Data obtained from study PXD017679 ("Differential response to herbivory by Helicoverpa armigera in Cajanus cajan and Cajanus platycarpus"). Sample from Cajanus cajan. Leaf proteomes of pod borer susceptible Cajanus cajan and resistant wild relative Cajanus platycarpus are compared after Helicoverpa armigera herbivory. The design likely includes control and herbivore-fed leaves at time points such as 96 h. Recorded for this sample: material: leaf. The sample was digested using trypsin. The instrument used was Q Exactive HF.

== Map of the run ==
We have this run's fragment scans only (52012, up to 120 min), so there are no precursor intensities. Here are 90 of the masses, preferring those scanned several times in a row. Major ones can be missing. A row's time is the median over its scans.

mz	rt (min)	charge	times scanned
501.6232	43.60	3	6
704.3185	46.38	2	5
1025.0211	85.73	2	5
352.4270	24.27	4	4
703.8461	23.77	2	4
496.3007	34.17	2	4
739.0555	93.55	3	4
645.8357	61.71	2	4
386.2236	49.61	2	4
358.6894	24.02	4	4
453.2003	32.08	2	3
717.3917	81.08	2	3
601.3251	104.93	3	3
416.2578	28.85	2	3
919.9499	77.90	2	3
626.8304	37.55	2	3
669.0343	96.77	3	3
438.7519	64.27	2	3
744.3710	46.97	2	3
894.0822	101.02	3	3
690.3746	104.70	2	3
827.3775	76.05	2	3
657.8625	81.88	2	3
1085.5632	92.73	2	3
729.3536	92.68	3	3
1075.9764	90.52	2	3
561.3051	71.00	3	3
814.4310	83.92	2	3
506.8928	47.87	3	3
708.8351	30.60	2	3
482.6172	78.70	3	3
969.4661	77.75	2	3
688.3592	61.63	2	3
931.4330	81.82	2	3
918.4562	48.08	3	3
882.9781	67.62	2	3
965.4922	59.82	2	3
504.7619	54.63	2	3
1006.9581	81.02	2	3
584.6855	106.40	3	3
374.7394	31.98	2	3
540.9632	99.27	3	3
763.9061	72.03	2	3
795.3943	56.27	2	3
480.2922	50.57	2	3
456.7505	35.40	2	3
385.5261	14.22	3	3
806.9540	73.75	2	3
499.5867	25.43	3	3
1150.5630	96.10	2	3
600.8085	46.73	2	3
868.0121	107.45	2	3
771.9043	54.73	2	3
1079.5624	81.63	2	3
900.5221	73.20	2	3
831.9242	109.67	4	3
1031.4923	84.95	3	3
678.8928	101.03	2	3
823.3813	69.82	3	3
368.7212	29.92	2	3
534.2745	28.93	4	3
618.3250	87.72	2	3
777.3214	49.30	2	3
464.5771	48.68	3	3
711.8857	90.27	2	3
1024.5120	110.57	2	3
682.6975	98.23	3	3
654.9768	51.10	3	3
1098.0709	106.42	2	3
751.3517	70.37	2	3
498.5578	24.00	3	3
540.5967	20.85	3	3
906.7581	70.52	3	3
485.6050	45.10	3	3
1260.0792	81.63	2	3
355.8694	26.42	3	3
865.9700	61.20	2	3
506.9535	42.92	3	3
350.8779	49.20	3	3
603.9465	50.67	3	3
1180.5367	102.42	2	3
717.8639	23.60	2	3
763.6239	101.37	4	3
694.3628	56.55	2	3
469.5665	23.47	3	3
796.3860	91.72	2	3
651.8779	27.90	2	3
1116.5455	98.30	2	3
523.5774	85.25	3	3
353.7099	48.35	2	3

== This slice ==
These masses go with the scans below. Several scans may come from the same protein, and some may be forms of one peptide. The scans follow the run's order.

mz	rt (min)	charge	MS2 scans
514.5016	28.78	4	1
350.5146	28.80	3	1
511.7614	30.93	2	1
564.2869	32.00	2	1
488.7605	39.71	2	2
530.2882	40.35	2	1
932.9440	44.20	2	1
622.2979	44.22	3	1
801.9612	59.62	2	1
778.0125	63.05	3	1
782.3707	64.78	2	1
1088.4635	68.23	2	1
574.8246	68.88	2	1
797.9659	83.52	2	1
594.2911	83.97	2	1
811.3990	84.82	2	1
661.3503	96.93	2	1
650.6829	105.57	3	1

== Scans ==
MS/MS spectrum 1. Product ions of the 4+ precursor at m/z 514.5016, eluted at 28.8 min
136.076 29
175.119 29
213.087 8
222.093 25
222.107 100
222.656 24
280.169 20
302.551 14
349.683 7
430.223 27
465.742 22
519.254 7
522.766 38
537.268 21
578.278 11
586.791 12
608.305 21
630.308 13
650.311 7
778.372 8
Candidates, best first:
#1 KGSTYASTSQNAANDDLRR - 0.99
From: Histone H1 (KK1_011745, A0A151TEL4)
Fragment annotation: Y immonium 136.076 | y(1) 175.119 | y(3)²⁺ 222.656 | y(4)²⁺ 280.169 | y(7)²⁺ 430.223 | y(8)²⁺ 465.742 | b(5)-H2O 519.254 | y(9)²⁺ 522.766 | b(5) 537.268 | y(10)-NH3²⁺ 578.278 | y(10)²⁺ 586.791 | b(6) 608.305 | y(11)²⁺ 630.308 | b(8)-H2O 778.372

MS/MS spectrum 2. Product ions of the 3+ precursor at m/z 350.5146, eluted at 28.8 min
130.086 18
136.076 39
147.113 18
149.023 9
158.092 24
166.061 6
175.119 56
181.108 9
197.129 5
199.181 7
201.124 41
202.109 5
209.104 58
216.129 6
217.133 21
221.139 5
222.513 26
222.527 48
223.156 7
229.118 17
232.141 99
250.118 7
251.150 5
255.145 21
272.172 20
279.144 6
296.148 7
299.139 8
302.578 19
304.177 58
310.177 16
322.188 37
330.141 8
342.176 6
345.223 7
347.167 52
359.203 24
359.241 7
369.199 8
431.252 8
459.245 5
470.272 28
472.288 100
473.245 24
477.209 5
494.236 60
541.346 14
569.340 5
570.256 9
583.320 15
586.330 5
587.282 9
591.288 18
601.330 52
Candidates, best first:
#1 HAIHPFN(deam)GR - 0.99
From: valine--tRNA ligase (KK1_020304, A0A151U9X6)
Fragment annotation: y(1)-NH3 158.092 | y(1) 175.119 | a(2) 181.108 | b(2) 209.104 | internal IH-CO 223.156 | y(2) 232.141 | internal IH 251.150 | y(5)²⁺ 296.148 | b(3)-H2O 304.177 | b(3) 322.188 | y(3)-NH3 330.141 | y(3) 347.167 | a(4) 431.252 | b(4) 459.245 | y(4)-NH3 477.209 | y(4) 494.236 | y(5) 591.288

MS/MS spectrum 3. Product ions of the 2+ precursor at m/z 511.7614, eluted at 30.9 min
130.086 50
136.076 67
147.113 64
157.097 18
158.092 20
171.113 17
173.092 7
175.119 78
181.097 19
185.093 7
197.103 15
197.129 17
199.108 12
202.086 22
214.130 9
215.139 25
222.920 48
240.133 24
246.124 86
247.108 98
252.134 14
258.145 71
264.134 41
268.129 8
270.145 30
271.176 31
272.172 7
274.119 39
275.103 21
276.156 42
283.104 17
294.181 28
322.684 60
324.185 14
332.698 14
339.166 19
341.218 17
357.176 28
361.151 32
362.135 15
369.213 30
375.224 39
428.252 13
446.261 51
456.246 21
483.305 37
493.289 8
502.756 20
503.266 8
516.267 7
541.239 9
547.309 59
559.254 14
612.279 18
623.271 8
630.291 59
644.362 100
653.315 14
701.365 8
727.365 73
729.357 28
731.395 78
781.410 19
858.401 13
Candidates, best first:
#1 QYSPTAVEK - 0.99
From: valine--tRNA ligase (KK1_020304, A0A151U9X6)
Fragment annotation: y(1)-NH3 130.086 | Y immonium 136.076 | y(1) 147.113 | internal SP-CO 157.097 | internal AV 171.113 | internal TA 173.092 | internal PT-H2O 181.097 | internal SP 185.093 | internal PT 199.108 | internal PTA-H2O 252.134 | y(2)-H2O 258.145 | a(2) 264.134 | internal PTA 270.145 | b(2)-H2O 274.119 | b(2)-NH3 275.103 | y(2) 276.156 | y(6)²⁺ 322.684 | internal SPTA 357.176 | b(3)-H2O 361.151 | b(3)-NH3 362.135 | internal PTAV 369.213 | y(3) 375.224 | y(4)-H2O 428.252 | y(4) 446.261 | p-H2O²⁺ 502.756 | y(5) 547.309 | b(5)-H2O 559.254 | b(6)-H2O 630.291 | y(6) 644.362 | b(7)-H2O 729.357 | y(7) 731.395 | b(8)-H2O 858.401

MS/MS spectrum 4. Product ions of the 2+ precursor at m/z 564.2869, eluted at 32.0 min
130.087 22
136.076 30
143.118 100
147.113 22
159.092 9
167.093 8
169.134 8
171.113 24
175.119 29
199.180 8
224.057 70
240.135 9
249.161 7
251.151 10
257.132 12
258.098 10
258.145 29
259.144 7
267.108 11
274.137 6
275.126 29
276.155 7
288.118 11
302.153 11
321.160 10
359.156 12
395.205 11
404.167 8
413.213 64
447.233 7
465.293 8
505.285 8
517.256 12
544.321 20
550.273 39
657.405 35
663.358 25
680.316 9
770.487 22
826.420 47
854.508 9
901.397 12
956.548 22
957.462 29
Candidates, best first:
#1 GLMYLHHEK - 0.99
From: mitogen-activated protein kinase kinase (KK1_016760, A0A151T5D5)
Fragment annotation: y(1)-NH3 130.087 | Y immonium 136.076 | a(2) 143.118 | y(1) 147.113 | b(2) 171.113 | internal LH 251.151 | y(2)-H2O 258.145 | internal HE 267.108 | internal HH 275.126 | y(2) 276.155 | b(3) 302.153 | y(3)-H2O 395.205 | internal HHE 404.167 | y(3) 413.213 | internal LHHE 517.256 | y(4) 550.273 | y(5) 663.358 | y(6) 826.420 | y(7) 957.462
Likely also present: ATDAIISRPGK/2 at m/z 564.82, with b(3) 288.118 | b(4) 359.156 | y(5) 544.321 | y(6) 657.405 | y(7) 770.487 | y(9) 956.548

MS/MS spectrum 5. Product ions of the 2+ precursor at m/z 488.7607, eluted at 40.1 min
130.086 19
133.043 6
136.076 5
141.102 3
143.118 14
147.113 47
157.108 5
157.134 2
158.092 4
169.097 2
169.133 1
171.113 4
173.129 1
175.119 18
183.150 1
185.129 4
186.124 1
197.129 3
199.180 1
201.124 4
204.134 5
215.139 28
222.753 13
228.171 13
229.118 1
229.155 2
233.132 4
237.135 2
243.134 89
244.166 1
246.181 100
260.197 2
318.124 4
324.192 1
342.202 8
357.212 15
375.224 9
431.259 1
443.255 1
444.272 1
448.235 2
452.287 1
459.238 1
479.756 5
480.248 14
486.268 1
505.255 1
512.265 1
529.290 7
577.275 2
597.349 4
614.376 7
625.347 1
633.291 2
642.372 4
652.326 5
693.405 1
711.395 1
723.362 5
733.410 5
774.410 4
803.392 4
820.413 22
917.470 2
Candidates, best first:
#1 RPAFGLC(cam)R - 0.99
From: valine--tRNA ligase (KK1_020304, A0A151U9X6)
Fragment annotation: C(cam) immonium 133.043 | y(1)-H2O 157.108 | y(1)-NH3 158.092 | y(1) 175.119 | b(2)-NH3 237.135 | y(2)-NH3 318.124 | y(3) 448.235 | p-H2O²⁺ 479.756 | p-NH3²⁺ 480.248 | y(4) 505.255 | b(5)-NH3 512.265 | b(5) 529.290 | a(6) 614.376 | b(6)-NH3 625.347 | b(6) 642.372 | y(5) 652.326 | y(6) 723.362 | y(7)-NH3 803.392 | y(7) 820.413

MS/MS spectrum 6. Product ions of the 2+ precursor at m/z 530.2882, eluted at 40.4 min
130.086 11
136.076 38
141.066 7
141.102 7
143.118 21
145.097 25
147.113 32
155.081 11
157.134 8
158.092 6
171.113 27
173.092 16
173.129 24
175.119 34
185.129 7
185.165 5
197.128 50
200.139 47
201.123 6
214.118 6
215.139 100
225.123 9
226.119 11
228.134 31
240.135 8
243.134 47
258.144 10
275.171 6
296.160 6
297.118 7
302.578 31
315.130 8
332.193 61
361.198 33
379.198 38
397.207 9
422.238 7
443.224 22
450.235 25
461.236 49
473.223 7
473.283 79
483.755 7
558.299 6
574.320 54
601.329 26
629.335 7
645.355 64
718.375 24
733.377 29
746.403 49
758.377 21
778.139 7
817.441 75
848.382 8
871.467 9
Candidates, best first:
#1 ELATAIEGQK - 0.99
From: valine--tRNA ligase (KK1_020304, A0A151U9X6)
Fragment annotation: y(1)-NH3 130.086 | internal AT-CO 145.097 | y(1) 147.113 | internal AT-H2O 155.081 | internal LA-CO 157.134 | internal AT 173.092 | internal LA 185.129 | a(2) 215.139 | b(2)-H2O 225.123 | b(2) 243.134 | y(2)-NH3 258.144 | y(2) 275.171 | b(3)-H2O 296.160 | internal EGQ-H2O 297.118 | internal EGQ 315.130 | y(3) 332.193 | b(4)-H2O 397.207 | y(4)-H2O 443.224 | y(4) 461.236 | y(5) 574.320 | y(6) 645.355 | y(7) 746.403 | y(8) 817.441

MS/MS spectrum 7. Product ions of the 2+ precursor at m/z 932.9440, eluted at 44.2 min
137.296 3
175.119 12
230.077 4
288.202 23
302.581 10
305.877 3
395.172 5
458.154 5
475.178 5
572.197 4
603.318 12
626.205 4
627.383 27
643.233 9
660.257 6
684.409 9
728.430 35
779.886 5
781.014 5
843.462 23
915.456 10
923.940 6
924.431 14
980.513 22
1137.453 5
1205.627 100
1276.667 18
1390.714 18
Candidates, best first:
#1 SSDNANAPQHDTPIELR - 0.99
From: (3R)-hydroxymyristoyl-[acyl-carrier-protein] dehydratase (KK1_022956, A0A151T0I3)
Fragment annotation: y(1) 175.119 | internal DN 230.077 | y(2) 288.202 | b(5)-NH3 458.154 | b(5) 475.178 | b(6)-NH3 572.197 | y(10)²⁺ 603.318 | y(5) 627.383 | b(7)-NH3 643.233 | b(7) 660.257 | y(6) 728.430 | y(14)-NH3²⁺ 779.886 | y(7) 843.462 | p-H2O²⁺ 923.940 | p-NH3²⁺ 924.431 | y(8) 980.513 | b(11) 1137.453 | y(10) 1205.627 | y(11) 1276.667 | y(12) 1390.714

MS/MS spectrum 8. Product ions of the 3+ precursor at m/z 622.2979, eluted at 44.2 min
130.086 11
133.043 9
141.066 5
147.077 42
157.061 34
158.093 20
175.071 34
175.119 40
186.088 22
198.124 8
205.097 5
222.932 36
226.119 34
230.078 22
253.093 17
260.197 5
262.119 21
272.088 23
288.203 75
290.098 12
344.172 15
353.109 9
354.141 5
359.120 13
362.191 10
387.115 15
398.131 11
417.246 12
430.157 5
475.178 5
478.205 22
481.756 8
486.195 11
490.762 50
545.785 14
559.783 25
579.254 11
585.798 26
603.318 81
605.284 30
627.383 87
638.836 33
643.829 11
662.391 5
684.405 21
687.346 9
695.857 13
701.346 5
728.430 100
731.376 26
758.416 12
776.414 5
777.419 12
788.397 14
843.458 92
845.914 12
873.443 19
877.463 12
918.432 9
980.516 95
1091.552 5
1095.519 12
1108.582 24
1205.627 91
Same neutral mass as scan 7, at another charge and at about the same time. The peaks in common include that scan's y(1), y(2), y(5), y(6), y(7), y(8), y(10) and y(10)²⁺.
Candidates, best first:
#1 SSDNANAPQHDTPIELR - 0.99
From: (3R)-hydroxymyristoyl-[acyl-carrier-protein] dehydratase (KK1_022956, A0A151T0I3)
Fragment annotation: a(2) 147.077 | b(2)-H2O 157.061 | y(1)-NH3 158.093 | b(2) 175.071 | y(1) 175.119 | internal NA 186.088 | internal PQ-CO 198.124 | internal PQ 226.119 | internal DN 230.078 | internal HD 253.093 | b(3)-H2O 272.088 | y(2) 288.203 | b(3) 290.098 | internal HDT 354.141 | b(4)-NH3 387.115 | y(3) 417.246 | b(5) 475.178 | internal PQHD 478.205 | y(8)-H2O²⁺ 481.756 | y(8)²⁺ 490.762 | y(9)-H2O²⁺ 545.785 | internal PQHDT 579.254 | y(10)²⁺ 603.318 | y(5) 627.383 | y(11)²⁺ 638.836 | y(12)-NH3²⁺ 687.346 | y(12)²⁺ 695.857 | y(6) 728.430 | y(13)²⁺ 731.376 | y(14)²⁺ 788.397 | y(7) 843.458 | y(15)²⁺ 845.914 | y(8) 980.516 | y(9)-NH3 1091.552 | y(9) 1108.582 | y(10) 1205.627

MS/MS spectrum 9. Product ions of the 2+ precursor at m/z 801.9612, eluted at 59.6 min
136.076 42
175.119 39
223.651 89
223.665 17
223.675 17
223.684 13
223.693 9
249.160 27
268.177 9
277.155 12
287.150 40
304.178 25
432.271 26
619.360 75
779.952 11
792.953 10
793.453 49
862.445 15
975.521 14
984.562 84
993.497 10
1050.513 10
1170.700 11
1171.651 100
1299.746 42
Candidates, best first:
#1 FRKPVIAGDTLVMR - 0.90
From: (3R)-hydroxymyristoyl-[acyl-carrier-protein] dehydratase (KK1_022956, A0A151T0I3)
Fragment annotation: y(1) 175.119 | b(2)-NH3 287.150 | b(2) 304.178 | b(3) 432.271 | y(5) 619.360 | p-H2O²⁺ 792.953 | p-NH3²⁺ 793.453 | y(8) 862.445 | y(9) 975.521 | b(9) 984.562 | y(11) 1171.651 | y(12) 1299.746

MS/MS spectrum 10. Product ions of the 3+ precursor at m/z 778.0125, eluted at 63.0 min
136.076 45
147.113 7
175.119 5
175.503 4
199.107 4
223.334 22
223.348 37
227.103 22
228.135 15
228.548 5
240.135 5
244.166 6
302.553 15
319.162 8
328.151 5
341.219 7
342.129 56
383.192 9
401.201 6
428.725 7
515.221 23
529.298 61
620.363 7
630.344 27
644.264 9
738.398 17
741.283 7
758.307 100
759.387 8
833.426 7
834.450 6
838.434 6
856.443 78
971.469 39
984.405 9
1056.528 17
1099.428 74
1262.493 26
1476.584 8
Candidates, best first:
#1 RGGEDENPEDYVDPETPLGDK - 0.99
From: valine--tRNA ligase (KK1_020304, A0A151U9X6)
Fragment annotation: Y immonium 136.076 | y(1) 147.113 | internal TP 199.107 | internal PE 227.103 | y(3) 319.162 | internal PET 328.151 | internal PED 342.129 | internal PLGD 383.192 | y(8)²⁺ 428.725 | b(5) 515.221 | y(5) 529.298 | y(6) 630.344 | b(6) 644.264 | b(7)-NH3 741.283 | b(7) 758.307 | y(7) 759.387 | y(8)-H2O 838.434 | y(8) 856.443 | y(9) 971.469 | b(9) 984.405 | b(10) 1099.428 | b(11) 1262.493 | b(13) 1476.584

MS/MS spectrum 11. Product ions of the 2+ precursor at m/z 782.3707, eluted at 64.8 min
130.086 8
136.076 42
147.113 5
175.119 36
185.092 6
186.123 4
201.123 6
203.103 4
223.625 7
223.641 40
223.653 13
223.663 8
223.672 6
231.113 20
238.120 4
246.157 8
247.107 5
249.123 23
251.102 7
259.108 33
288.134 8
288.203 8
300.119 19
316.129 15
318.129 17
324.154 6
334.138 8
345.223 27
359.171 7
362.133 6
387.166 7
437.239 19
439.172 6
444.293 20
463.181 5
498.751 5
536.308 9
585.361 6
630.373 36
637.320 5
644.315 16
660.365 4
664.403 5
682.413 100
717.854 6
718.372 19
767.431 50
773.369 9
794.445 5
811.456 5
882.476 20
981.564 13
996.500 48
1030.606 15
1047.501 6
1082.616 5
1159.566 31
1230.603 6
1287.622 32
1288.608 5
Candidates, best first:
#1 EFGAYNDHWVVAR - 0.99
From: valine--tRNA ligase (KK1_020304, A0A151U9X6)
Fragment annotation: Y immonium 136.076 | y(1) 175.119 | y(2) 246.157 | a(2) 249.123 | b(2)-H2O 259.108 | b(3)-H2O 316.129 | b(3) 334.138 | y(3) 345.223 | b(4)-H2O 387.166 | internal DHW 439.172 | y(4) 444.293 | y(8)²⁺ 498.751 | y(5) 630.373 | y(11)²⁺ 644.315 | y(12)²⁺ 717.854 | y(6) 767.431 | p-H2O²⁺ 773.369 | y(8) 996.500 | y(9) 1159.566 | y(10) 1230.603 | y(11) 1287.622

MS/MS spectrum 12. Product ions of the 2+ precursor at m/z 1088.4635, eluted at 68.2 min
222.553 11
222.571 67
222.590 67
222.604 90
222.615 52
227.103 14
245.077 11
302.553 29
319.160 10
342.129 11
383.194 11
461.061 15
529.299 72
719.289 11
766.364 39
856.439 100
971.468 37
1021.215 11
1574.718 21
Against scan 10, this peptide measures about 156.10 Da lighter. The peaks in common include scan 10's y(3), y(5), y(8) and y(9).
Candidates, best first:
#1 GGEDENPEDYVDPETPLGDK - 0.90
From: valine--tRNA ligase (KK1_020304, A0A151U9X6)
Fragment annotation: y(3) 319.160 | internal PED 342.129 | internal PLGD 383.194 | y(5) 529.299 | internal PEDYVD 719.289 | y(8) 856.439 | y(9) 971.468 | y(14) 1574.718

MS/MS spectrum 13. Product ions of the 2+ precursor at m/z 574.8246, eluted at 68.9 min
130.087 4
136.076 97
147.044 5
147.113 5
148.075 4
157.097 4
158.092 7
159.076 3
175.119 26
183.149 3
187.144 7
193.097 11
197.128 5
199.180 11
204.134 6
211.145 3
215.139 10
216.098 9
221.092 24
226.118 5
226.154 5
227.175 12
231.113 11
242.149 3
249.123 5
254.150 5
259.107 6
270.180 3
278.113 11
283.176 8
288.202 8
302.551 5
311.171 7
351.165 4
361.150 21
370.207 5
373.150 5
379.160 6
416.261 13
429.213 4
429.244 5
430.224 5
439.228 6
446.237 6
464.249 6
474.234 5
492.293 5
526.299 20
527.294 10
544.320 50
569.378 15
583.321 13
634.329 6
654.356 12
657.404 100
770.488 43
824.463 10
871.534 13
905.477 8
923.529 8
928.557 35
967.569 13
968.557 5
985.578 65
Candidates, best first:
#1 YGGTILQQLR - 0.99
From: valine--tRNA ligase (KK1_020304, A0A151U9X6)
Fragment annotation: Y immonium 136.076 | y(1)-NH3 158.092 | internal GT 159.076 | y(1) 175.119 | internal TI-CO 187.144 | a(2) 193.097 | internal TI-H2O 197.128 | internal TI 215.139 | internal GGT 216.098 | b(2) 221.092 | internal LQ 242.149 | b(3) 278.113 | y(2) 288.202 | a(4) 351.165 | b(4)-H2O 361.150 | internal LQQ 370.207 | b(4) 379.160 | y(3) 416.261 | b(5)-H2O 474.234 | y(4)-NH3 527.294 | y(4) 544.320 | y(5) 657.404 | y(6) 770.488 | y(7) 871.534 | y(8) 928.557 | y(9)-H2O 967.569 | y(9)-NH3 968.557 | y(9) 985.578
Likely also present: LLVGLAGPPGAGK/2 at m/z 575.35, with y(1) 147.113 | y(2) 204.134 | b(2) 227.175 | y(5) 429.244 | y(6) 526.299 | y(7) 583.321 | y(8) 654.356 | y(10) 824.463 | y(11) 923.529

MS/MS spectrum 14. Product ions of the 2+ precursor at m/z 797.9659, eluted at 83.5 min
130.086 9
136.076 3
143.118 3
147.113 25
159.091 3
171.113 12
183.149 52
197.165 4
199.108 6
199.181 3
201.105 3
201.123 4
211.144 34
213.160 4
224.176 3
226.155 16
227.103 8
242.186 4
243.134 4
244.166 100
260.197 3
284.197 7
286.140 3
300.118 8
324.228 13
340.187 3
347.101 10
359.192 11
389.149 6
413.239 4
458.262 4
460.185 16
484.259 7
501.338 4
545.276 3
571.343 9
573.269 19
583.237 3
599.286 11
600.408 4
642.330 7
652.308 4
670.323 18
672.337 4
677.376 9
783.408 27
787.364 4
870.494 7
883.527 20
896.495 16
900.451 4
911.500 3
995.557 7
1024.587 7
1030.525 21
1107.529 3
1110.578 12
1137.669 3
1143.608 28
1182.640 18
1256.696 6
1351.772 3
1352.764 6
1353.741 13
Candidates, best first:
#1 KLPIIC(cam)DAILVDPK - 0.99
From: valine--tRNA ligase (KK1_020304, A0A151U9X6)
Fragment annotation: y(1)-NH3 130.086 | y(1) 147.113 | b(2)-H2O 224.176 | y(2)-H2O 226.155 | b(2) 242.186 | y(2) 244.166 | internal LPI 324.228 | internal C(cam)DA 347.101 | y(3) 359.192 | internal IC(cam)D 389.149 | internal DAIL 413.239 | y(4) 458.262 | internal IC(cam)DA 460.185 | internal PIIC(cam) 484.259 | y(5) 571.343 | internal PIIC(cam)D 599.286 | internal PIIC(cam)DA 670.323 | y(12)²⁺ 677.376 | y(8) 870.494 | b(8) 911.500 | b(9) 1024.587 | y(9) 1030.525 | b(10) 1137.669 | y(10) 1143.608 | y(11) 1256.696 | b(12) 1351.772 | y(12) 1353.741

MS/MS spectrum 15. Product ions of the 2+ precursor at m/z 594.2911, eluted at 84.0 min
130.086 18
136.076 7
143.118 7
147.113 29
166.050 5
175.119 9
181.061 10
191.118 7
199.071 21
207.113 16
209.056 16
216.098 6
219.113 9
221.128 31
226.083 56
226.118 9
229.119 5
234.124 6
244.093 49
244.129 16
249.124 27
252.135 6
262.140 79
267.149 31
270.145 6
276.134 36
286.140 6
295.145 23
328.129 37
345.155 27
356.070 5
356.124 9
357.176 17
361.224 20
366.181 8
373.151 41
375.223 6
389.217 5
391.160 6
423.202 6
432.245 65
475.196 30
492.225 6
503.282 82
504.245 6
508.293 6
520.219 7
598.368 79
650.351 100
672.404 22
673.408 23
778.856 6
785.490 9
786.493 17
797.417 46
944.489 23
Candidates, best first:
#1 ENFFFAGIDK - 0.99
From: (3R)-hydroxymyristoyl-[acyl-carrier-protein] dehydratase (KK1_022956, A0A151T0I3)
Fragment annotation: y(1)-NH3 130.086 | y(1) 147.113 | internal FA-CO 191.118 | a(2) 216.098 | internal FA 219.113 | b(2)-H2O 226.083 | internal ID 229.119 | b(2) 244.093 | y(2)-H2O 244.129 | y(2) 262.140 | internal FF-CO 267.149 | internal FAG 276.134 | internal GID 286.140 | internal FF 295.145 | internal AGID 357.176 | internal FFA 366.181 | b(3)-H2O 373.151 | y(3) 375.223 | internal FAGI 389.217 | b(3) 391.160 | internal FFAG 423.202 | y(4) 432.245 | y(5) 503.282 | b(4)-H2O 520.219 | y(6) 650.351 | y(7) 797.417 | y(8) 944.489

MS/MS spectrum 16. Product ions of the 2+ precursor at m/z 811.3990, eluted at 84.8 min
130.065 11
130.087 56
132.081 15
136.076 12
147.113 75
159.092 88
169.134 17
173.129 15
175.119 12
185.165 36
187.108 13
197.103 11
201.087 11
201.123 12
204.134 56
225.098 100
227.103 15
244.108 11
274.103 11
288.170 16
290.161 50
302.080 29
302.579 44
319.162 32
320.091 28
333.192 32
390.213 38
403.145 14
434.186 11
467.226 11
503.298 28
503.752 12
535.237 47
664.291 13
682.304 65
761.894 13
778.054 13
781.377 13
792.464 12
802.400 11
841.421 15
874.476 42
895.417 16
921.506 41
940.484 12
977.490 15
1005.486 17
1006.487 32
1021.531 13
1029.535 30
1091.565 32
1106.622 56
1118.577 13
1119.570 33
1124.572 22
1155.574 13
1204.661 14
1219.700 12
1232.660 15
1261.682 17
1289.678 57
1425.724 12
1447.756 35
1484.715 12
Candidates, best first:
#1 HSLEFINVFTDDGK - 0.99
From: valine--tRNA ligase (KK1_020304, A0A151U9X6)
Fragment annotation: y(1)-NH3 130.087 | y(1) 147.113 | y(2)-NH3 187.108 | a(2) 197.103 | y(2) 204.134 | b(2) 225.098 | y(3) 319.162 | y(4) 434.186 | b(4) 467.226 | y(5) 535.237 | y(6)-H2O 664.291 | y(6) 682.304 | y(7) 781.377 | b(7) 841.421 | y(8) 895.417 | b(8) 940.484 | y(10) 1155.574 | y(13) 1484.715

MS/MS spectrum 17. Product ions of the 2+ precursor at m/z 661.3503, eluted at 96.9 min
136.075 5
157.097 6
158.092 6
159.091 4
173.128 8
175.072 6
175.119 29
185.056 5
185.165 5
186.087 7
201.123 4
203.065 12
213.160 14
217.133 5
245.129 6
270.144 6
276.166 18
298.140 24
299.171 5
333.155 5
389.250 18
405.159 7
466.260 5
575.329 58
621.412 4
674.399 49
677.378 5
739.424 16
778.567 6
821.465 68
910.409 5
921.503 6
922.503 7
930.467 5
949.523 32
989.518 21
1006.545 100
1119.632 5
Candidates, best first:
#1 DSLGQFVWLTR - 0.99
From: Kynurenine formamidase (KK1_033378, A0A151RRB2)
Fragment annotation: y(1)-NH3 158.092 | W immonium 159.091 | internal SL-CO 173.128 | a(2) 175.072 | y(1) 175.119 | b(2)-H2O 185.056 | internal GQ 186.087 | internal SL 201.123 | b(2) 203.065 | y(2) 276.166 | b(3)-H2O 298.140 | internal LGQ 299.171 | internal GQF 333.155 | y(3) 389.250 | y(7)-H2O²⁺ 466.260 | y(4) 575.329 | y(5) 674.399 | y(6) 821.465 | y(7) 949.523 | y(8)-NH3 989.518 | y(8) 1006.545 | y(9) 1119.632

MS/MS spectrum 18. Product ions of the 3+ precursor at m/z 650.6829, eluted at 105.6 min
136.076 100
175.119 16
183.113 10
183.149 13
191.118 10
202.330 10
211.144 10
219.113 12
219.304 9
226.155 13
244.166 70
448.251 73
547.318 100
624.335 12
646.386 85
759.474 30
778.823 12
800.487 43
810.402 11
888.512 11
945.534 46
Candidates, best first:
#1 FAYPLEGNLGEIVVATTR - 0.90
From: valine--tRNA ligase (KK1_020304, A0A151U9X6)
Fragment annotation: Y immonium 136.076 | y(1) 175.119 | internal PL-CO 183.149 | a(2) 191.118 | internal PL 211.144 | b(2) 219.113 | y(4) 448.251 | y(5) 547.318 | internal PLEGNL 624.335 | y(6) 646.386 | y(7) 759.474 | y(8) 888.512 | y(9) 945.534

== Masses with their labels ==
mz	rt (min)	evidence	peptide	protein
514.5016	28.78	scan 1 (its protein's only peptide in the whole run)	KGSTYASTSQNAANDDLRR	Histone H1 (A0A151TEL4) (rests on one peptide)
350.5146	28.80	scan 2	HAIHPFN(deam)GR	valine--tRNA ligase (A0A151U9X6)
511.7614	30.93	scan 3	QYSPTAVEK	valine--tRNA ligase (A0A151U9X6)
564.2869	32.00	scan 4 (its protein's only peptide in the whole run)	GLMYLHHEK	mitogen-activated protein kinase kinase (A0A151T5D5) (rests on one peptide)
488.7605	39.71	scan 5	RPAFGLC(cam)R	valine--tRNA ligase (A0A151U9X6)
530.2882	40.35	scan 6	ELATAIEGQK	valine--tRNA ligase (A0A151U9X6)
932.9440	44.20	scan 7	SSDNANAPQHDTPIELR	(3R)-hydroxymyristoyl-[acyl-carrier-protein] dehydratase (A0A151T0I3)
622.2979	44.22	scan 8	SSDNANAPQHDTPIELR	(3R)-hydroxymyristoyl-[acyl-carrier-protein] dehydratase (A0A151T0I3)
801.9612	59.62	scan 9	FRKPVIAGDTLVMR	(3R)-hydroxymyristoyl-[acyl-carrier-protein] dehydratase (A0A151T0I3)
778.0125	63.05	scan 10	RGGEDENPEDYVDPETPLGDK	valine--tRNA ligase (A0A151U9X6)
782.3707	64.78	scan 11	EFGAYNDHWVVAR	valine--tRNA ligase (A0A151U9X6)
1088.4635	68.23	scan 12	GGEDENPEDYVDPETPLGDK	valine--tRNA ligase (A0A151U9X6)
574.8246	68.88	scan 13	YGGTILQQLR	valine--tRNA ligase (A0A151U9X6)
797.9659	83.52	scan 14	KLPIIC(cam)DAILVDPK	valine--tRNA ligase (A0A151U9X6)
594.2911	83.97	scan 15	ENFFFAGIDK	(3R)-hydroxymyristoyl-[acyl-carrier-protein] dehydratase (A0A151T0I3)
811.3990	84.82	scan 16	HSLEFINVFTDDGK	valine--tRNA ligase (A0A151U9X6)
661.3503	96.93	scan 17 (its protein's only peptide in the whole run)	DSLGQFVWLTR	Kynurenine formamidase (A0A151RRB2) (rests on one peptide)
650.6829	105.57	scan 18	FAYPLEGNLGEIVVATTR	valine--tRNA ligase (A0A151U9X6)

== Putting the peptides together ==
- Scans 2, 3, 5, 6, 10, 11, 12, 13, 14, 16 and 18: 11 peptides of valine--tRNA ligase (KK1_020304, A0A151U9X6). These scans cover residues 64-84, 94-102, 211-220, 306-323, 349-371, 394-407, 536-548, 686-695 and 919-926 of its 1046 residues.
- Scans 7, 8, 9 and 15: 3 peptides of (3R)-hydroxymyristoyl-[acyl-carrier-protein] dehydratase (KK1_022956, A0A151T0I3). These scans cover residues 57-73, 194-203 and 206-219 of its 257 residues.